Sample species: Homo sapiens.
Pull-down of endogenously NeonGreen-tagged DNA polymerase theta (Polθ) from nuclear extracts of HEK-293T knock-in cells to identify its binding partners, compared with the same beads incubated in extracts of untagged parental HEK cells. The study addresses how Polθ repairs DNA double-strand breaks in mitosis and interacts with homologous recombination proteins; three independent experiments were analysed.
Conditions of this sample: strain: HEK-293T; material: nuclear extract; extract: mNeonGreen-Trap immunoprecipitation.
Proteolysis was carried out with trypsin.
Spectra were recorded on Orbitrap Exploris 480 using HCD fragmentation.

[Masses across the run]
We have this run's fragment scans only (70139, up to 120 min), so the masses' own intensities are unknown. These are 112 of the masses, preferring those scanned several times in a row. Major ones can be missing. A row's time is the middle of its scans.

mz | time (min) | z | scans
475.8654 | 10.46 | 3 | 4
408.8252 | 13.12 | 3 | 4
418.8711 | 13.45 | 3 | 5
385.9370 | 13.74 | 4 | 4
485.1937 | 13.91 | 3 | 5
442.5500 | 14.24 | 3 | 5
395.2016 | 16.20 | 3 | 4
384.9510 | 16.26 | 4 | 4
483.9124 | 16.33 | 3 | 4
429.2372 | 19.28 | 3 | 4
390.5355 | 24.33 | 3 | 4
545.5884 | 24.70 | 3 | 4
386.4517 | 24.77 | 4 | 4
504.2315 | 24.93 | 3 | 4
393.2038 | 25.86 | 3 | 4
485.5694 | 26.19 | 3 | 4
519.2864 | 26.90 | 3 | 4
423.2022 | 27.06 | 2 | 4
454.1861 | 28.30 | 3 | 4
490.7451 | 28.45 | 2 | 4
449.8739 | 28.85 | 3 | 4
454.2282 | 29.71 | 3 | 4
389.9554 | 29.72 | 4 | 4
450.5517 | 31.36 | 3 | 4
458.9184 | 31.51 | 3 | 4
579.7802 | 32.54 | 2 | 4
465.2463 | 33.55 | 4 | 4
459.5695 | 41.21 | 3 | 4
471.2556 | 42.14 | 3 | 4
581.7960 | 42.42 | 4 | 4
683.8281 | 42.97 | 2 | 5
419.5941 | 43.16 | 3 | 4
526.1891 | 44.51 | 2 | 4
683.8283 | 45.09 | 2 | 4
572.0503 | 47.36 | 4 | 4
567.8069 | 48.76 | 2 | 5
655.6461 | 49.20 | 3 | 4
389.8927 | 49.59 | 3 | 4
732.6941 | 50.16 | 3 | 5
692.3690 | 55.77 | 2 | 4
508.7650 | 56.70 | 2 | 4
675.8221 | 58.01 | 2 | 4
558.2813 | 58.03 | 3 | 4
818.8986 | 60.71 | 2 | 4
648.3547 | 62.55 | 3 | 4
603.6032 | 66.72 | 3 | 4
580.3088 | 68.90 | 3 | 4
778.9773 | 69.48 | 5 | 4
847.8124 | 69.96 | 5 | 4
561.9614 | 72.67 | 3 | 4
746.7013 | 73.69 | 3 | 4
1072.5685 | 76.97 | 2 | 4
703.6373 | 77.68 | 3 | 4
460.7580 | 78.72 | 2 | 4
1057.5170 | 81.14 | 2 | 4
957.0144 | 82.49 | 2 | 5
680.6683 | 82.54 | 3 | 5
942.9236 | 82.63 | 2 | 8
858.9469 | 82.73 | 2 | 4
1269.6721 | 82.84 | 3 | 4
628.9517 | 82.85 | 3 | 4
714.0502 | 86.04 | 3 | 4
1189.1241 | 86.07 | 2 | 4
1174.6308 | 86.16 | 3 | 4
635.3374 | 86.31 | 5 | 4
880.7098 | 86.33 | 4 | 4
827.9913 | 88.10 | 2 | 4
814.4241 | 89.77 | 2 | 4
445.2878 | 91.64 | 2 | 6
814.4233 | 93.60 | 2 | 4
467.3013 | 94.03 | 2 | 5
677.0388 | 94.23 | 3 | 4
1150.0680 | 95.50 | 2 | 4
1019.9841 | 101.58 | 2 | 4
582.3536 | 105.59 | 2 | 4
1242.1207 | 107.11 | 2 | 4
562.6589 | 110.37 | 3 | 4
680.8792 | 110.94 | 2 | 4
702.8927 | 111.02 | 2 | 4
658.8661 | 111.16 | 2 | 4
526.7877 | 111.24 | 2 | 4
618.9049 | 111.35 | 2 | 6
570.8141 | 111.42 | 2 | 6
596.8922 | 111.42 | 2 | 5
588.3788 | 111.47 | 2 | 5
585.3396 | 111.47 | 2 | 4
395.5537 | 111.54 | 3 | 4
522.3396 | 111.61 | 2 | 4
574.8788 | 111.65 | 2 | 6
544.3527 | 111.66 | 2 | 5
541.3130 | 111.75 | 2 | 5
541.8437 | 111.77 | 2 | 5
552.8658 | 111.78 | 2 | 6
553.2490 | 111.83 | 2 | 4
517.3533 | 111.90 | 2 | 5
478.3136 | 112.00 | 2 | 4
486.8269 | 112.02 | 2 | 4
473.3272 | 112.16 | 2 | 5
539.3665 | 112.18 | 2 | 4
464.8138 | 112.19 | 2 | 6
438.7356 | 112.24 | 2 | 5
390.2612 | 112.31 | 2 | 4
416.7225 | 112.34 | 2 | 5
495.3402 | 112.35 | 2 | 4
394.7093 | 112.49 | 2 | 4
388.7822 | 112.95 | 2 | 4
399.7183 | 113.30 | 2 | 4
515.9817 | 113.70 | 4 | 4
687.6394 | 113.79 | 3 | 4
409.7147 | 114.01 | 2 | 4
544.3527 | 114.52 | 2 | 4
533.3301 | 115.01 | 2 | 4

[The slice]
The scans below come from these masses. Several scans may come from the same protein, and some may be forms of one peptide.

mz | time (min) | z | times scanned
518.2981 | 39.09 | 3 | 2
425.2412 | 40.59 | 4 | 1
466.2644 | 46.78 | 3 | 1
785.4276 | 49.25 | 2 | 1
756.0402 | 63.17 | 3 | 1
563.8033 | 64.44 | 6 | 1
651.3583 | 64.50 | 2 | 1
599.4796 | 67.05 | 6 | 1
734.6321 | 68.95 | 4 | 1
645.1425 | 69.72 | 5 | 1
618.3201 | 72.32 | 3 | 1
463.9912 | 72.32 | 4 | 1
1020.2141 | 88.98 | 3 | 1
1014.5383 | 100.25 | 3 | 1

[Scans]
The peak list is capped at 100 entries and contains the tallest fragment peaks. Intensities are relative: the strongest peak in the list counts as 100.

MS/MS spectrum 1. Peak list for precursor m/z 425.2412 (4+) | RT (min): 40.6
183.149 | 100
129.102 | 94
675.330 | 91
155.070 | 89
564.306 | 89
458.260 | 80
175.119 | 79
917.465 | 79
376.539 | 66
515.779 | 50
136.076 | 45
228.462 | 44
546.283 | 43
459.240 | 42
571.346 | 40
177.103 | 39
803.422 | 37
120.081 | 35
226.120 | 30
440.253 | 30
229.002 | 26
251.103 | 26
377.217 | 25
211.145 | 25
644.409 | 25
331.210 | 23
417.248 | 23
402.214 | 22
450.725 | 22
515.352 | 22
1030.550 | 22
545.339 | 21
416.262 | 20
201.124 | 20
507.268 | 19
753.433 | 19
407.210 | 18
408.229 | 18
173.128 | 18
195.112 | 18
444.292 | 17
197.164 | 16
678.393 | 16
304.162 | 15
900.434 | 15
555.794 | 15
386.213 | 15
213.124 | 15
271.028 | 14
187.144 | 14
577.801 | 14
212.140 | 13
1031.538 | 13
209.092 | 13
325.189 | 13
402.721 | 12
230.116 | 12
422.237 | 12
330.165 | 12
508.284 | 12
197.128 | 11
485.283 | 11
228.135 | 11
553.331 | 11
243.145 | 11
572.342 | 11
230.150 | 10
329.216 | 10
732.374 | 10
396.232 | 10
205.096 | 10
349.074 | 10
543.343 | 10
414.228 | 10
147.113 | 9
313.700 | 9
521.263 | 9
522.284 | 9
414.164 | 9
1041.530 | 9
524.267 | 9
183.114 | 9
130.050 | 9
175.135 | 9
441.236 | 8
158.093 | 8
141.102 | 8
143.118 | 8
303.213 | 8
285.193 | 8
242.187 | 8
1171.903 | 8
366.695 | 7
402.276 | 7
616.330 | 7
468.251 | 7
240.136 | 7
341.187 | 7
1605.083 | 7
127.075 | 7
ID: KTVELPLNKEEIER
Certainty: 99%
Also possible: -
Peak labels:
158.093 → y1-NH3
173.128 → TV-CO internal
175.119 → y1
183.114 → TV-H2O internal
183.149 → LP-CO internal
201.124 → TV internal
211.145 → LP internal
212.140 → b2-H2O
213.124 → b2-NH3
228.135 → LN internal
230.150 → b2
243.145 → NK internal
304.162 → y2
329.216 → b3
330.165 → TVE internal
376.539 → y9^3
402.214 → y6^2
414.228 → y10^3
417.248 → y3
440.253 → b4-H2O
441.236 → b4-NH3
450.725 → y7-NH3^2
458.260 → b4
459.240 → y7^2
507.268 → y8-NH3^2
515.779 → y8^2
546.283 → y4
553.331 → b5-H2O
555.794 → y9-NH3^2
564.306 → y9^2
571.346 → b5
675.330 → y5
803.422 → y6
900.434 → y7-NH3
917.465 → y7
1030.550 → y8

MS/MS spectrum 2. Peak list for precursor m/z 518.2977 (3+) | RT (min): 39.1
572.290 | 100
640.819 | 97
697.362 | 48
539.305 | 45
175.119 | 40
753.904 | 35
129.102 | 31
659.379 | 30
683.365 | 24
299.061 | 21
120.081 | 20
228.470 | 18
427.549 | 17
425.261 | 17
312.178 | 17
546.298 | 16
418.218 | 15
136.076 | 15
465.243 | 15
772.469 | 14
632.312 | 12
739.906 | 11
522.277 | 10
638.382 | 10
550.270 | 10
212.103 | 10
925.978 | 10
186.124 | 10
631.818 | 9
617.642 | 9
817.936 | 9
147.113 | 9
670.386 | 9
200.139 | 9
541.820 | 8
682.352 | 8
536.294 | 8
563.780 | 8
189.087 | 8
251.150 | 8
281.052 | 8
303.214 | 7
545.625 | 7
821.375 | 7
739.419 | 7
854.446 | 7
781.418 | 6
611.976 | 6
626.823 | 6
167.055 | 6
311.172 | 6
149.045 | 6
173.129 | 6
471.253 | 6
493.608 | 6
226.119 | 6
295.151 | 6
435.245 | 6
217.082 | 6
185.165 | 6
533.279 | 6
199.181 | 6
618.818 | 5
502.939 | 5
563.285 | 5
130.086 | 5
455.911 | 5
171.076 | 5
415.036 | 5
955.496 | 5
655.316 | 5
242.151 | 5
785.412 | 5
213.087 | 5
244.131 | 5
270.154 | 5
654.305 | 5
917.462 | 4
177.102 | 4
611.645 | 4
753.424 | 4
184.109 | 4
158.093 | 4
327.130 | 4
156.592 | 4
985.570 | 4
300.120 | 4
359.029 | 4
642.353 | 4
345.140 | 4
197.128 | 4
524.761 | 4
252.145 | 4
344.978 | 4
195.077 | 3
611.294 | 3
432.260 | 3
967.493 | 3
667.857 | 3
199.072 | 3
ID: DKNLPNVIINEKR
Certainty: 90%
Also possible: -
Peak labels:
158.093 → y1-NH3
171.076 → b3-NH3^2
175.119 → y1
226.119 → b2-H2O
244.131 → b2
303.214 → y2
432.260 → y3
471.253 → b4
541.820 → y9^2
546.298 → y4
642.353 → y5-NH3
659.379 → y5
682.352 → b6
753.424 → a7
772.469 → y6
781.418 → b7
985.570 → y8
Probably mixed in: RVLATEDRSDHLIQTDTVNLHR/5 at m/z 518.68, with y2 312.178, y3 425.261, y4 539.305, b6 670.386, y6 739.419, b7 785.412, y7 854.446, y8 955.496

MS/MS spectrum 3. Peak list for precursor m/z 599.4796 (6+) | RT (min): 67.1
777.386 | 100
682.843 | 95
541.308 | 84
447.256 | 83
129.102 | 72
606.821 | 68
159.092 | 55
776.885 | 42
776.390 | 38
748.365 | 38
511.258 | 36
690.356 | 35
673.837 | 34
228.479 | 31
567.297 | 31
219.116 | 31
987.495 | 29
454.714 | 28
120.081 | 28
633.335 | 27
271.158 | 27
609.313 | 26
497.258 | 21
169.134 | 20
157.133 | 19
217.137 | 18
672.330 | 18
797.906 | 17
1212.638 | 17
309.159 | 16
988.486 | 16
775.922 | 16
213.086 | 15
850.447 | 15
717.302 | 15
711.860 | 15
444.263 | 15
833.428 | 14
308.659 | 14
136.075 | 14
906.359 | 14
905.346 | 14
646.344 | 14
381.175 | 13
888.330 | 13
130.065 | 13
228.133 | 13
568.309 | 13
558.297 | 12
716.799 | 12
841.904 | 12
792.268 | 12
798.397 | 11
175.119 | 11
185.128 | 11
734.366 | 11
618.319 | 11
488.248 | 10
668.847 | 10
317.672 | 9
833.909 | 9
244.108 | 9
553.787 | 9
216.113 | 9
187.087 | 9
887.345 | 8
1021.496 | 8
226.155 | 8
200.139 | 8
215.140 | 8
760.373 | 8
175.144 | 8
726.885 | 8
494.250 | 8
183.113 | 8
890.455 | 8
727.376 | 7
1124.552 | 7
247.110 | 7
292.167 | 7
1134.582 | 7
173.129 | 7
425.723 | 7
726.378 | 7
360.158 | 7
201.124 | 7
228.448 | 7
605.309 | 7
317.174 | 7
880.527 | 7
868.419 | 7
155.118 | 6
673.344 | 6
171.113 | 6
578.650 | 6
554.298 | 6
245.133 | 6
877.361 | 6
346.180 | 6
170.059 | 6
ID: LEEERHNLITEMVALNPDFKPPADYKPPATR
Certainty: 99%
Also possible: -
Peak labels:
120.081 → imm F
136.075 → imm Y
175.119 → y1
215.140 → a2
271.158 → y5^2
360.158 → EMV internal
381.175 → PPAD internal
444.263 → y4
454.714 → b7^2
488.248 → PDFK internal
511.258 → b8^2
541.308 → y5
558.297 → y10^2
567.297 → y15^3
605.309 → y16^3
606.821 → y11^2
609.313 → b10-H2O^2
618.319 → b10^2
672.330 → PPADYK internal
673.837 → b11-H2O^2
682.843 → b11^2
748.365 → b12^2
797.906 → b13^2
833.428 → b14^2
850.447 → y15^2
1021.496 → b8
1134.582 → b9
1212.638 → y11

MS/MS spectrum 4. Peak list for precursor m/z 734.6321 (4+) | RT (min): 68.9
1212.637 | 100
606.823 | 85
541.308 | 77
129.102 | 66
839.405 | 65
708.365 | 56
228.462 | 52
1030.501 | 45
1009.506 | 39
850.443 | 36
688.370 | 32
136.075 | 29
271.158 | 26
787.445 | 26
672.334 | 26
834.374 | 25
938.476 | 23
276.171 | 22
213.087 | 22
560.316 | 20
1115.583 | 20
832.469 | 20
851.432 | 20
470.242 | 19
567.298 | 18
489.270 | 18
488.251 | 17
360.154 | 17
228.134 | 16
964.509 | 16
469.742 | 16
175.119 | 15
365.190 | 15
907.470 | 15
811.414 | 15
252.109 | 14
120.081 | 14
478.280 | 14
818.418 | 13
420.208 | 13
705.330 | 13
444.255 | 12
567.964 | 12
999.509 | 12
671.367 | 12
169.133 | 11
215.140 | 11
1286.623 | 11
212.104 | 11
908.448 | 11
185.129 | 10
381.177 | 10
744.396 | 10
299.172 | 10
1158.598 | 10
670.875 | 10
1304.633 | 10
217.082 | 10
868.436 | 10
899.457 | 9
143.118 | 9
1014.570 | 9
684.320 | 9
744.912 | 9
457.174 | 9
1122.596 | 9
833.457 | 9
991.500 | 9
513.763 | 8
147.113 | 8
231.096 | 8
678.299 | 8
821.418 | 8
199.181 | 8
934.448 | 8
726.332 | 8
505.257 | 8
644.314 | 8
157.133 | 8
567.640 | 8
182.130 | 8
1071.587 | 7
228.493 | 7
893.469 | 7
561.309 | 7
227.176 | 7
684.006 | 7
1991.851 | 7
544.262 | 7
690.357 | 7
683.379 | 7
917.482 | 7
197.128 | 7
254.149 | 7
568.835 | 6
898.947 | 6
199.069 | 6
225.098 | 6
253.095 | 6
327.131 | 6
Compared with scan 3, the neutral mass is about 656.33 Da lighter. Recurring here: that scan's y1, y4, y5, y5^2, y11, y11^2, y15^2 and y15^3. Moved by the same mass, divided by the ion's charge: scan 3's b12^2 to 420.208 (b7^2 here), b13^2 to 469.742 (b8^2 here), b14^2 to 505.257 (b9^2 here).
ID: HNLITEMVALNPDFKPPADYKPPATR
Certainty: 99%
Also possible: -
Peak labels:
120.081 → imm F
136.075 → imm Y
157.133 → AL-CO internal
175.119 → y1
185.129 → AL internal
197.128 → IT-H2O internal
199.181 → LI-CO internal
212.104 → NP internal
213.087 → PD internal
215.140 → IT internal
227.176 → LI internal
228.134 → NL internal
231.096 → TE internal
252.109 → b2
271.158 → y5^2
276.171 → y2
299.172 → ALN internal
327.131 → NPD internal
360.154 → PDF internal
365.190 → b3
381.177 → PPAD internal
420.208 → b7^2
444.255 → y4
469.742 → b8^2
478.280 → b4
488.251 → PDFK internal
505.257 → b9^2
541.308 → y5
561.309 → b5-H2O
567.298 → y15^3
606.823 → y11^2
670.875 → y12^2
672.334 → PPADYK internal
690.357 → b6-H2O
708.365 → b6
744.396 → y13^2
811.414 → a7
832.469 → y7
839.405 → b7
850.443 → y15^2
898.947 → y16-NH3^2
899.457 → y16-NH3^2 13C
907.470 → y16^2
938.476 → b8
991.500 → b9-H2O
1009.506 → b9
1115.583 → y10
1122.596 → b10
1212.637 → y11

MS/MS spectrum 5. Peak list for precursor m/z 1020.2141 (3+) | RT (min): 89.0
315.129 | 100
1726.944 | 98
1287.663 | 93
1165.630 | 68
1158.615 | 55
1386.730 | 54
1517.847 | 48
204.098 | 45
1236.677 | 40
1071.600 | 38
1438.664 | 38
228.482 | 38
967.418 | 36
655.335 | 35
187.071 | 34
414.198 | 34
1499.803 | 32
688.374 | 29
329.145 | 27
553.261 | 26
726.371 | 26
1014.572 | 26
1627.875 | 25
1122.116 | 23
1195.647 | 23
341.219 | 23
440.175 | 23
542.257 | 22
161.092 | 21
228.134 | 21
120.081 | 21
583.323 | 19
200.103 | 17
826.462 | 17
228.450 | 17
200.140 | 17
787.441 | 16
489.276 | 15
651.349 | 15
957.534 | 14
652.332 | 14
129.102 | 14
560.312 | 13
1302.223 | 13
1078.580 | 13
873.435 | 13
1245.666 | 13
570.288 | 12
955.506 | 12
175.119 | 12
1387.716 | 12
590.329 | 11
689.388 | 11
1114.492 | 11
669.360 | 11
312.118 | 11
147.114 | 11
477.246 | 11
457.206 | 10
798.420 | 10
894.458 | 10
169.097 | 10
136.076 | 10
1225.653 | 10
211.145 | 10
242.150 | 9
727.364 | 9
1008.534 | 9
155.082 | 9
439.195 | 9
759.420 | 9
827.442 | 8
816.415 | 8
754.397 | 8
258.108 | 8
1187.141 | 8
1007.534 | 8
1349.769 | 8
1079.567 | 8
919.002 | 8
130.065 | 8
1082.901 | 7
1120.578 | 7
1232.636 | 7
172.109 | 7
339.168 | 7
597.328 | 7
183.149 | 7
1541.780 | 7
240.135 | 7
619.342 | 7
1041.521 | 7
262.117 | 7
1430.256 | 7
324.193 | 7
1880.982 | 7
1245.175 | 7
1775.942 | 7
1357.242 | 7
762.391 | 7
ID: QAEQLVFPLEKEEPAIAPIEHVLSGWK
Certainty: 99%
Also possible: -
Peak labels:
120.081 → imm F
129.102 → y1-H2O
147.114 → y1
172.109 → a2
200.103 → b2
312.118 → b3-NH3
329.145 → b3
341.219 → QLV internal
439.195 → b4-H2O
440.175 → b4-NH3
457.206 → b4
477.246 → y4
553.261 → b5-NH3
570.288 → b5
583.323 → y10^2
590.329 → y5
597.328 → PLEKE internal
651.349 → b6-H2O
652.332 → b6-NH3
669.360 → b6
689.388 → y6
726.371 → PLEKEE internal
759.420 → y14^2
762.391 → b13-H2O^2
798.420 → b7-H2O
816.415 → b7
826.462 → y7
955.506 → y8
1008.534 → b9-H2O
1122.116 → y20^2
1165.630 → y10
1187.141 → y21-NH3^2
1195.647 → y21^2
1236.677 → y11
1245.175 → y22^2
1349.769 → y12
1357.242 → y24-NH3^2
1430.256 → y25^2
1517.847 → y14
1541.780 → b13
1775.942 → y16

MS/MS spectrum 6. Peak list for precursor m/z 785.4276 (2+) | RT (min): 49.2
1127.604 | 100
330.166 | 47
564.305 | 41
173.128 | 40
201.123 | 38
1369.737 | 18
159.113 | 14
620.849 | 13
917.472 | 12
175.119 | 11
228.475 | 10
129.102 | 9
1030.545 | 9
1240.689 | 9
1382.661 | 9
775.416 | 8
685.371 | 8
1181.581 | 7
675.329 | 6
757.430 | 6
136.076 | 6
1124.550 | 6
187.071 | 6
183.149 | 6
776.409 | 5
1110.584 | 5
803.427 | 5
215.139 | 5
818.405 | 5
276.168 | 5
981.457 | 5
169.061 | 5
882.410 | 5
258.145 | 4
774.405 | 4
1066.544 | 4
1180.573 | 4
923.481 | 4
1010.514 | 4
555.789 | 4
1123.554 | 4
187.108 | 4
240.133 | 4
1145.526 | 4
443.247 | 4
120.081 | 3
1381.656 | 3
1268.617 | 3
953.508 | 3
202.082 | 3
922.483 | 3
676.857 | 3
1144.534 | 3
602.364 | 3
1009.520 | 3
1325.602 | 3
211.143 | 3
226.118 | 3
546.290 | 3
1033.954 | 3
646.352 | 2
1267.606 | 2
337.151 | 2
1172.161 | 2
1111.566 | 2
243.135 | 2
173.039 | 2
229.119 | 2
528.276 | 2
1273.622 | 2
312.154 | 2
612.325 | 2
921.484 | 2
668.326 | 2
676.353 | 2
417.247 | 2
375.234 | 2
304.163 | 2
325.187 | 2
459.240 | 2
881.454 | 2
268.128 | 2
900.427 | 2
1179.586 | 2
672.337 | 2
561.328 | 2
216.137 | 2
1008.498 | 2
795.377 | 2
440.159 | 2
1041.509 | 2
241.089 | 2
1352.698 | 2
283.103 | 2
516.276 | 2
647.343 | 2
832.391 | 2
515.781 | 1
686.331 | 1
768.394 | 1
Relative to scan 1, this peptide measures about 128.10 Da lighter. Shared peaks include scan 1's y4, y5, y6, y7, y7^2, y8, y8^2 and y9^2. Moved by the same mass: that scan's b3 to 201.123 (b2 here), b4 to 330.166 (b3 here), b5 to 443.247 (b4 here).
ID: TVELPLNKEEIER
Certainty: 99%
Also possible: -
Peak labels:
173.128 → a2
175.119 → y1
183.149 → LP-CO internal
201.123 → b2
211.143 → LP internal
215.139 → EL-CO internal
229.119 → VE internal
240.133 → KE-H2O internal
243.135 → EL internal
258.145 → KE internal
304.163 → y2
312.154 → b3-H2O
325.187 → PLN internal
330.166 → b3
417.247 → y3
443.247 → b4
459.240 → y7^2
515.781 → y8^2
528.276 → y4-H2O
546.290 → y4
555.789 → y9-NH3^2
564.305 → y9^2
612.325 → y10-NH3^2
620.849 → y10^2
675.329 → y5
676.857 → y11-NH3^2
685.371 → y11^2
803.427 → y6
917.472 → y7
1030.545 → y8
1110.584 → y9-NH3
1127.604 → y9
1240.689 → y10
1352.698 → y11-NH3
1369.737 → y11

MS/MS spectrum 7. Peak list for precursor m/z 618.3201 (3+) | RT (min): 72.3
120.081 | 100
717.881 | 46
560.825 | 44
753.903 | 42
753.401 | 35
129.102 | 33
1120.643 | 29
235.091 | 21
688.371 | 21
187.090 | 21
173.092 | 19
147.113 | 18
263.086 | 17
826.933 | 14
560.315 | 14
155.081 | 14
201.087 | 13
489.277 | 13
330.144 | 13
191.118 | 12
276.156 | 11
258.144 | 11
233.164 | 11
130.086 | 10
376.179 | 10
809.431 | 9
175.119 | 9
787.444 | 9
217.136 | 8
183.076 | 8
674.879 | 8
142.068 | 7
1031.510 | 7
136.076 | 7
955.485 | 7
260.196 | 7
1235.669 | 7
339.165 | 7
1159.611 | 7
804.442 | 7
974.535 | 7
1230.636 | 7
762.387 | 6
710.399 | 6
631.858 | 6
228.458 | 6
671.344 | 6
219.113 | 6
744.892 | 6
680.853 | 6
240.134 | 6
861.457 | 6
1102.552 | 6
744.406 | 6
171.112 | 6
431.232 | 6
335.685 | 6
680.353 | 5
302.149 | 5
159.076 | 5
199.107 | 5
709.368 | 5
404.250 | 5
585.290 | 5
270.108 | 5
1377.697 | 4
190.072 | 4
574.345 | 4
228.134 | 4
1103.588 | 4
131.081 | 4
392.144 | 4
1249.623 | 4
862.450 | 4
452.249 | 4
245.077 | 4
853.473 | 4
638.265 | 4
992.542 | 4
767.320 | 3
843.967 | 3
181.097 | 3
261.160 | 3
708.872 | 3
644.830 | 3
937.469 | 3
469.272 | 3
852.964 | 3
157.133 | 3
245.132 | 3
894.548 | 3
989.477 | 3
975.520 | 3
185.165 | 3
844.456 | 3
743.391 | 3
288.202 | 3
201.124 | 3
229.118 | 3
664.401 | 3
ID: EAFAGDDVIRDFLKEK
Certainty: 99%
Also possible: -
Peak labels:
120.081 → imm F
129.102 → y1-H2O
130.086 → y1-NH3
147.113 → y1
173.092 → a2
183.076 → b2-H2O
201.087 → b2
258.144 → y2-H2O
276.156 → y2
330.144 → b3-H2O
404.250 → y3
574.345 → y9^2
631.858 → y10^2
664.401 → y5
680.853 → y11-NH3^2
708.872 → y12-H2O^2
709.368 → y12-NH3^2
717.881 → y12^2
744.892 → y13-NH3^2
753.401 → y13^2
753.903 → y13^2 13C
826.933 → y14^2
862.450 → y15^2

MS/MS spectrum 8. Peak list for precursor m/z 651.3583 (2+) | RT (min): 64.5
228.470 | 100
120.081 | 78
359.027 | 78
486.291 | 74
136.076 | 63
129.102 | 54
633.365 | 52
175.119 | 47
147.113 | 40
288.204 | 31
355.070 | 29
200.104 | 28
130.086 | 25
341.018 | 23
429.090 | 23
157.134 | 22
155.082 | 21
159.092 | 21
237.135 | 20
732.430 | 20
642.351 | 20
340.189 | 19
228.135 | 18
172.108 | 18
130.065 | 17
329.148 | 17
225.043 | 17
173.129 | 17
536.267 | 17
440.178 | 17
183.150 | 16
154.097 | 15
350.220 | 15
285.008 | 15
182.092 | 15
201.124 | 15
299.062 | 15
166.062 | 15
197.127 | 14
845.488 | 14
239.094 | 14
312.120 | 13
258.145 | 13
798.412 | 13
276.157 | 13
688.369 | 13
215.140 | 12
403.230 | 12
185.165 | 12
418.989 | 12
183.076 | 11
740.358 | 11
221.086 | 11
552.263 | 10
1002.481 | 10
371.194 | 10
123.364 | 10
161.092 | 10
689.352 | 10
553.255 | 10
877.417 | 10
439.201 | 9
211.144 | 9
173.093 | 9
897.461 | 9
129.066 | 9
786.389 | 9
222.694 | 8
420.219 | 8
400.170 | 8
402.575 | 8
Compared with scan 5, the neutral mass is about 1756.92 Da lighter. Shared peaks include scan 5's b2, b3 and y1.
ID: QAEQLVFPLEK
Certainty: 99%
Also possible: -
Peak labels:
120.081 → imm F
129.102 → y1-H2O
130.086 → y1-NH3
147.113 → y1
172.108 → a2
182.092 → b2-H2O
183.076 → b2-NH3
200.104 → b2
258.145 → y2-H2O
276.157 → y2
312.120 → b3-NH3
329.148 → b3
340.189 → PLE internal
371.194 → EQL internal
439.201 → b4-H2O
440.178 → b4-NH3
486.291 → y4
553.255 → b5-NH3
633.365 → y5
642.351 → precursor-H2O^2
732.430 → y6
798.412 → b7-H2O

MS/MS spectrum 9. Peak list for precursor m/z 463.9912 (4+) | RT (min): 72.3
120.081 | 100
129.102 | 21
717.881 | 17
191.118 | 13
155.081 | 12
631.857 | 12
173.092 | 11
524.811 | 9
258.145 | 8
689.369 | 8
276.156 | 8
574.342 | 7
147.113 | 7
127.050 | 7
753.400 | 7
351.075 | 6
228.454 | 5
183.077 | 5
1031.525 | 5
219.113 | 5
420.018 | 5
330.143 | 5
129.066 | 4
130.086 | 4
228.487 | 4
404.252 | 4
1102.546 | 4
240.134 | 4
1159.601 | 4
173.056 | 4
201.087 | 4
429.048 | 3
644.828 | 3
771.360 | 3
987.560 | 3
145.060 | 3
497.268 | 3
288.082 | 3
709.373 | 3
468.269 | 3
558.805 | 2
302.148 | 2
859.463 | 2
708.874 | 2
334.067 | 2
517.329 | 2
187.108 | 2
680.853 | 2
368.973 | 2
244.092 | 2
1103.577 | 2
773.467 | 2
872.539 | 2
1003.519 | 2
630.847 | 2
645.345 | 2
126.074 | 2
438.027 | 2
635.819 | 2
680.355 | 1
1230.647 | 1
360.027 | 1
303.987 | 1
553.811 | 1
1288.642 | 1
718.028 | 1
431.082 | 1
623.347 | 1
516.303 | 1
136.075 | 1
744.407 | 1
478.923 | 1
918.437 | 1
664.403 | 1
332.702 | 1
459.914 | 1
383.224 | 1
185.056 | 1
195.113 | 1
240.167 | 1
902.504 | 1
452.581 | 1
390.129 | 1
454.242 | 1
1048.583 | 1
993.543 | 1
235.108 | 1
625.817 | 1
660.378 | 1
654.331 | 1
Same neutral mass as scan 7, at another charge and at about the same time. Shared peaks include scan 7's y1, y2, y3, y5, y9^2, y10^2, y12^2 and y13^2.
ID: EAFAGDDVIRDFLKEK
Certainty: 99%
Also possible: -
Peak labels:
120.081 → imm F
129.066 → AG internal
129.102 → y1-H2O
130.086 → y1-NH3
145.060 → GD-CO internal
147.113 → y1
173.056 → GD internal
173.092 → a2
183.077 → b2-H2O
191.118 → AF-CO internal
201.087 → b2
219.113 → AF internal
244.092 → AGD internal
258.145 → y2-H2O
276.156 → y2
288.082 → GDD internal
330.143 → b3-H2O
332.702 → y5^2
404.252 → y3
459.914 → y11^3
468.269 → y7^2
478.923 → y12^3
516.303 → y8-NH3^2
517.329 → y4
524.811 → y8^2
574.342 → y9^2
623.347 → y10-NH3^2
631.857 → y10^2
664.403 → y5
680.355 → y11-H2O^2
680.853 → y11-NH3^2
689.369 → y11^2
708.874 → y12-H2O^2
709.373 → y12-NH3^2
717.881 → y12^2
753.400 → y13^2

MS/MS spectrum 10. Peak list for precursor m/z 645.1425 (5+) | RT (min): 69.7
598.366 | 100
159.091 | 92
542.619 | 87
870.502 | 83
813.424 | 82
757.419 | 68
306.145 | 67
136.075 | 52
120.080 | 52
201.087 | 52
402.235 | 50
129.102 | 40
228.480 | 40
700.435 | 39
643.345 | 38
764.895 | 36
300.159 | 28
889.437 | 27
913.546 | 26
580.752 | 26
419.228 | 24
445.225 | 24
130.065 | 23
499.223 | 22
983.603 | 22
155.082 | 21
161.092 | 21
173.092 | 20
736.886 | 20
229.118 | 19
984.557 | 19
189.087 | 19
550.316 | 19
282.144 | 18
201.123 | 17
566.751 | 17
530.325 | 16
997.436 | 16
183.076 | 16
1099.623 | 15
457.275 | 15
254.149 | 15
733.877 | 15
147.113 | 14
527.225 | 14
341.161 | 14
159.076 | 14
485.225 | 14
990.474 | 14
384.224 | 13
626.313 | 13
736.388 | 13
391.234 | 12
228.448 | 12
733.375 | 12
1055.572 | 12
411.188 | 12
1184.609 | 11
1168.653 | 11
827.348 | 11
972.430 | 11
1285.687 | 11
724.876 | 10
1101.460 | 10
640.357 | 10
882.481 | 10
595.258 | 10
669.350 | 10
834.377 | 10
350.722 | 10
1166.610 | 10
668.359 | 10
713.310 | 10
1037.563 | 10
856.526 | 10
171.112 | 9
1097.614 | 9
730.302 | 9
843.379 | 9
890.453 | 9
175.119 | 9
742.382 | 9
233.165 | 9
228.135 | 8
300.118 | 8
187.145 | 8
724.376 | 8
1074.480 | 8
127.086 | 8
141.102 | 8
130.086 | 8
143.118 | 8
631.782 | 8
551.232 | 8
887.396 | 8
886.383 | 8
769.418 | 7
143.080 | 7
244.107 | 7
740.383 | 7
ID: EAVEASKPKDVDLTLPGWGEWGGVGLKPSAK
Certainty: 90%
Also possible: -
Peak labels:
129.102 → y1-H2O
130.086 → y1-NH3
147.113 → y1
159.091 → imm W
173.092 → a2
183.076 → b2-H2O
201.087 → b2
201.123 → y2-NH3
282.144 → b3-H2O
300.159 → b3
341.161 → PGW internal
350.722 → y7^2
384.224 → y4-H2O
402.235 → y4
411.188 → b4-H2O
457.275 → y10^2
527.225 → PGWGE internal
530.325 → y5
542.619 → y16^3
550.316 → y11^2
626.313 → b12-H2O^2
643.345 → y13^2
668.359 → PKDVDL internal
700.435 → y7
733.375 → b14-H2O^2
733.877 → b14-NH3^2
736.388 → y14^2
736.886 → y14^2 13C
742.382 → b14^2
764.895 → y15^2
813.424 → y16^2
856.526 → y9
913.546 → y10
1099.623 → y11
1285.687 → y13

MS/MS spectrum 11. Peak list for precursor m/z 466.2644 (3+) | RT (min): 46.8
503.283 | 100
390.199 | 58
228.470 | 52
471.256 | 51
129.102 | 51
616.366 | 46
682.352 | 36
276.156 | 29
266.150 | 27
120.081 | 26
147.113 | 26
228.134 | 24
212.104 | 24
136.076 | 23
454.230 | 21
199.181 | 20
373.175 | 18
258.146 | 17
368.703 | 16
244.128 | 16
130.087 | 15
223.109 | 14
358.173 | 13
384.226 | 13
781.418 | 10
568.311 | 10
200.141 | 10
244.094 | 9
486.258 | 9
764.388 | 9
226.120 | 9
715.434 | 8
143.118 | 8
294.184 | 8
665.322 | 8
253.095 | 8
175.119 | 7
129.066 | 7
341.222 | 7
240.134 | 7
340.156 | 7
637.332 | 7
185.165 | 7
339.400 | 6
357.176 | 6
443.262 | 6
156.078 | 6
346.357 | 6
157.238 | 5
Relative to scan 2, the neutral mass is about 156.10 Da lighter. Recurring here: that scan's b2, b4, b6 and b7. Shifted by that mass: scan 2's y2 to 147.113 (y1 here), y3 to 276.156 (y2 here), y4 to 390.199 (y3 here), y5 to 503.283 (y4 here), y6 to 616.366 (y5 here).
ID: DKNLPNVIINEK
Certainty: 99%
Also possible: -
Peak labels:
129.102 → y1-H2O
130.087 → y1-NH3
147.113 → y1
200.141 → NL-CO internal
212.104 → PN internal
226.120 → b2-H2O
228.134 → NL internal
244.094 → NE internal
244.128 → b2
258.146 → y2-H2O
276.156 → y2
357.176 → INE internal
358.173 → b3
373.175 → y3-NH3
390.199 → y3
443.262 → a4
454.230 → b4-NH3
471.256 → b4
486.258 → y4-NH3
503.283 → y4
568.311 → b5
616.366 → y5
665.322 → b6-NH3
682.352 → b6
715.434 → y6
764.388 → b7-NH3
781.418 → b7

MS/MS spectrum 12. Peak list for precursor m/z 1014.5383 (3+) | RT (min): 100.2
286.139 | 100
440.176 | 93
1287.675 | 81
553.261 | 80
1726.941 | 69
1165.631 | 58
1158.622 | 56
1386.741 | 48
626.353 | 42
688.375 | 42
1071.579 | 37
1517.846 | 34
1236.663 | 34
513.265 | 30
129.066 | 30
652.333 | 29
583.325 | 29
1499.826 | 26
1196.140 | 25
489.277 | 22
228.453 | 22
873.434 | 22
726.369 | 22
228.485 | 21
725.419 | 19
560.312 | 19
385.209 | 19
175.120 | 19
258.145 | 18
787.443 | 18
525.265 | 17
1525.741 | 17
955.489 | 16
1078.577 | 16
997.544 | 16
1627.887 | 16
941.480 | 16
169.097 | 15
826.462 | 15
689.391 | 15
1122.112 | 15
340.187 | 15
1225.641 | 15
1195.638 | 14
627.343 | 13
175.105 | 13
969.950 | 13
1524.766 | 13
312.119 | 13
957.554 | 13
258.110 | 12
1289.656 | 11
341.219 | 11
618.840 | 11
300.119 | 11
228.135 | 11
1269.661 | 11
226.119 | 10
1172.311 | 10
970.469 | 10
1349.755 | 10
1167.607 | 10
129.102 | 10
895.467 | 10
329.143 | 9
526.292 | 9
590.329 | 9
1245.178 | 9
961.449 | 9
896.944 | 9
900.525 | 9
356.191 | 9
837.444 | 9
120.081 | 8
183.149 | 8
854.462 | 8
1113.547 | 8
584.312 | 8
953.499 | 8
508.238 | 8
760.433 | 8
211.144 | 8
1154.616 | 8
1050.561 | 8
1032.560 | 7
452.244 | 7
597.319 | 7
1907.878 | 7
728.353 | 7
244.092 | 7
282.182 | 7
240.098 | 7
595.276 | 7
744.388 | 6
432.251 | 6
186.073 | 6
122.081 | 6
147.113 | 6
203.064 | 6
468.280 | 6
Against scan 5, this peptide measures about 17.03 Da lighter. The peaks in common include scan 5's y10, y10^2, y11, y12, y14, y20^2, y21^2 and y22^2. Moved by the same mass: that scan's b3 to 312.119, b4 to 440.176, b5 to 553.261, b6 to 652.333, b13 to 1524.766.
ID: (pyro)-QAEQLVFPLEKEEPAIAPIEHVLSGWK
Certainty: 99%
Also possible: -
Peak labels:
120.081 → imm F
129.102 → y1-H2O
147.113 → y1
258.145 → LSG internal
282.182 → PAI internal
312.119 → b3
329.143 → AEQ internal
340.187 → PLE internal
341.219 → QLV internal
440.176 → b4
468.280 → PLEK internal
525.265 → a5
526.292 → y9-NH3^2
553.261 → b5
583.325 → y10^2
590.329 → y5
618.840 → y11^2
652.333 → b6
689.391 → y6
726.369 → PLEKEE internal
826.462 → y7
955.489 → y8
1050.561 → y9-H2O
1122.112 → y20^2
1165.631 → y10
1195.638 → y21^2
1196.140 → y21^2 13C
1236.663 → y11
1245.178 → y22^2
1349.755 → y12
1499.826 → y14-H2O
1517.846 → y14
1524.766 → b13

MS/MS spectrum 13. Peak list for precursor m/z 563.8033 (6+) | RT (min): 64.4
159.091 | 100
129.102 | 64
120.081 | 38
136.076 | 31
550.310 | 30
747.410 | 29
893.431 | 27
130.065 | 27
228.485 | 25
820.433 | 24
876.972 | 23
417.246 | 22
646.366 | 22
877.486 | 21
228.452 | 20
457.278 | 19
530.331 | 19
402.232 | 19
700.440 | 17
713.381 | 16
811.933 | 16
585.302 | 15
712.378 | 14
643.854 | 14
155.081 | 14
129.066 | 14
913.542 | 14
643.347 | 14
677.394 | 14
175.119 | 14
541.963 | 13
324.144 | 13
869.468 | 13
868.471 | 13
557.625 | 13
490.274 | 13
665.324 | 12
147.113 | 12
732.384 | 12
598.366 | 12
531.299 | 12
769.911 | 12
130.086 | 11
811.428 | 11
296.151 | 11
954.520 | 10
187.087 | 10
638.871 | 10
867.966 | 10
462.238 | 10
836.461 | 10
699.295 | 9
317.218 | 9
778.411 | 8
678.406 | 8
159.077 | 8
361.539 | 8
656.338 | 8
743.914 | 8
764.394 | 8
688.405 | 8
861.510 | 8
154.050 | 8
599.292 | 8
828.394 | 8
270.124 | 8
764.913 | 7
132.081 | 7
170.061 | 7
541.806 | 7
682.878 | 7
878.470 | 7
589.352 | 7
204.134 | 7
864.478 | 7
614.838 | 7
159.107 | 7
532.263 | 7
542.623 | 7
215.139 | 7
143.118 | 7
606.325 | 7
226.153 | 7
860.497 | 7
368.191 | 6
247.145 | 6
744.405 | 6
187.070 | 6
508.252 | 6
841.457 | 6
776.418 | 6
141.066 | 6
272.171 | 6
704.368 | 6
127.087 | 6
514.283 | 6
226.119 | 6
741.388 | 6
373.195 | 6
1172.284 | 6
Against scan 10, the neutral mass is about 156.10 Da heavier. The peaks in common include that scan's y5, y7, y10, y10^2, y11^2, y13^2, y15^2 and y16^3. Shifted by that mass, divided by the ion's charge: scan 10's b14^2 to 820.433 (b15^2 here).
ID: REAVEASKPKDVDLTLPGWGEWGGVGLKPSAK
Certainty: 99%
Also possible: -
Peak labels:
129.102 → y1-H2O
130.086 → y1-NH3
147.113 → y1
159.091 → imm W
215.139 → y6^3
402.232 → y4
457.278 → y10^2
530.331 → y5
541.806 → y11-NH3^2
542.623 → y16^3
550.310 → y11^2
585.302 → b5
606.325 → b11^2
614.838 → y12^2
643.347 → y13^2
643.854 → y13^2 13C
656.338 → b6
700.440 → y7
704.368 → b13-H2O^2
713.381 → b13^2
764.913 → y15^2
769.911 → b14^2
811.428 → b15-H2O^2
811.933 → b15-NH3^2
820.433 → b15^2
836.461 → y24^3
867.966 → b16-H2O^2
868.471 → b16-NH3^2
876.972 → b16^2
913.542 → y10

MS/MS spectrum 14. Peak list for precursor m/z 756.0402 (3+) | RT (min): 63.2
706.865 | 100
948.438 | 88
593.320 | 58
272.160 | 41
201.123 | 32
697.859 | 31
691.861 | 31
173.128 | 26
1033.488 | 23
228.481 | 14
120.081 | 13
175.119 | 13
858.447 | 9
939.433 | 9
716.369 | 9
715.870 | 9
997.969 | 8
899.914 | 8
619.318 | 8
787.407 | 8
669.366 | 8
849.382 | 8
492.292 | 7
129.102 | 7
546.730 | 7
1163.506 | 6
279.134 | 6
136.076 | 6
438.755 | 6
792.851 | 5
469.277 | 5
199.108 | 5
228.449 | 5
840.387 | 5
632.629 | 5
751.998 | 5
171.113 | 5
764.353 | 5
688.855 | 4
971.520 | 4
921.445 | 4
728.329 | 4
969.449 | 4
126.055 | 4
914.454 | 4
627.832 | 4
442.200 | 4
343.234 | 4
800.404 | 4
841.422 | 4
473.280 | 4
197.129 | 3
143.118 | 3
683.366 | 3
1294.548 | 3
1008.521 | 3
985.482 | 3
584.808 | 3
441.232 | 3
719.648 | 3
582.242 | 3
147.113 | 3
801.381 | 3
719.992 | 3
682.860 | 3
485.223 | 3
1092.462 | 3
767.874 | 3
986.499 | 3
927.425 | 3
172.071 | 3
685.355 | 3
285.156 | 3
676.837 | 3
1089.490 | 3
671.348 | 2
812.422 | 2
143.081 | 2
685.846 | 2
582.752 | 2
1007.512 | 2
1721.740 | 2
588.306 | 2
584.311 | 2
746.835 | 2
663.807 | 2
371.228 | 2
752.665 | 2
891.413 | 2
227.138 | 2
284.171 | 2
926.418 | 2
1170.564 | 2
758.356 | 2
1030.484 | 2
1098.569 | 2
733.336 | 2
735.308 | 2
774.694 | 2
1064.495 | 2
ID: SLAVPTIEELEDEEERNHR
Certainty: 90%
Also possible: -
Peak labels:
173.128 → a2
175.119 → y1
201.123 → b2
272.160 → b3
343.234 → a4
371.228 → b4
441.232 → PTIE internal
485.223 → y7^2
663.807 → y10^2
728.329 → y11^2
792.851 → y12^2
840.387 → y13-H2O^2
849.382 → y13^2
891.413 → y14-NH3^2
899.914 → y14^2
939.433 → y15-H2O^2
948.438 → y15^2
969.449 → y7
997.969 → y16^2
1033.488 → y17^2

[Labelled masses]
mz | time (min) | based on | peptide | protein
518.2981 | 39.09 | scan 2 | DKNLPNVIINEKR | UTP14A
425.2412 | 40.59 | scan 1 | KTVELPLNKEEIER | UTP14A
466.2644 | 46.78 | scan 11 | DKNLPNVIINEK | UTP14A
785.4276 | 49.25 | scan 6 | TVELPLNKEEIER | UTP14A
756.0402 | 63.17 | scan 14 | SLAVPTIEELEDEEERNHR | UTP14A
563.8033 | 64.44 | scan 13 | REAVEASKPKDVDLTLPGWGEWGGVGLKPSAK | UTP14A (or a close relative)
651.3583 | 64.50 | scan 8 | QAEQLVFPLEK | UTP14A
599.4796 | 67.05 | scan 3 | LEEERHNLITEMVALNPDFKPPADYKPPATR | SF1
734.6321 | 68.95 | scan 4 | HNLITEMVALNPDFKPPADYKPPATR | SF1
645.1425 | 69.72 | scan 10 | EAVEASKPKDVDLTLPGWGEWGGVGLKPSAK | UTP14A (or a close relative)
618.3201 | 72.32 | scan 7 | EAFAGDDVIRDFLKEK | UTP14A (or a close relative)
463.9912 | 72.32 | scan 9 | EAFAGDDVIRDFLKEK | UTP14A (or a close relative)
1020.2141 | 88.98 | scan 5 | QAEQLVFPLEKEEPAIAPIEHVLSGWK | UTP14A
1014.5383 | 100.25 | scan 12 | (pyro)-QAEQLVFPLEKEEPAIAPIEHVLSGWK | UTP14A

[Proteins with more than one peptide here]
- Scans 1, 2, 5, 6, 7, 8, 9, 10, 11, 12, 13 and 14: 10 peptides of U3 small nucleolar RNA-associated protein 14 homolog A (UTP14A, Q9BVJ6). These scans cover residues 114-127, 153-179, 574-592, 597-644 and 661-673 of its 771 residues. 3 of the peptides could also come from a close relative.
- Scans 3 and 4: 2 peptides of Splicing factor 1 (SF1, Q15637). These scans cover residues 105-135 of its 639 residues.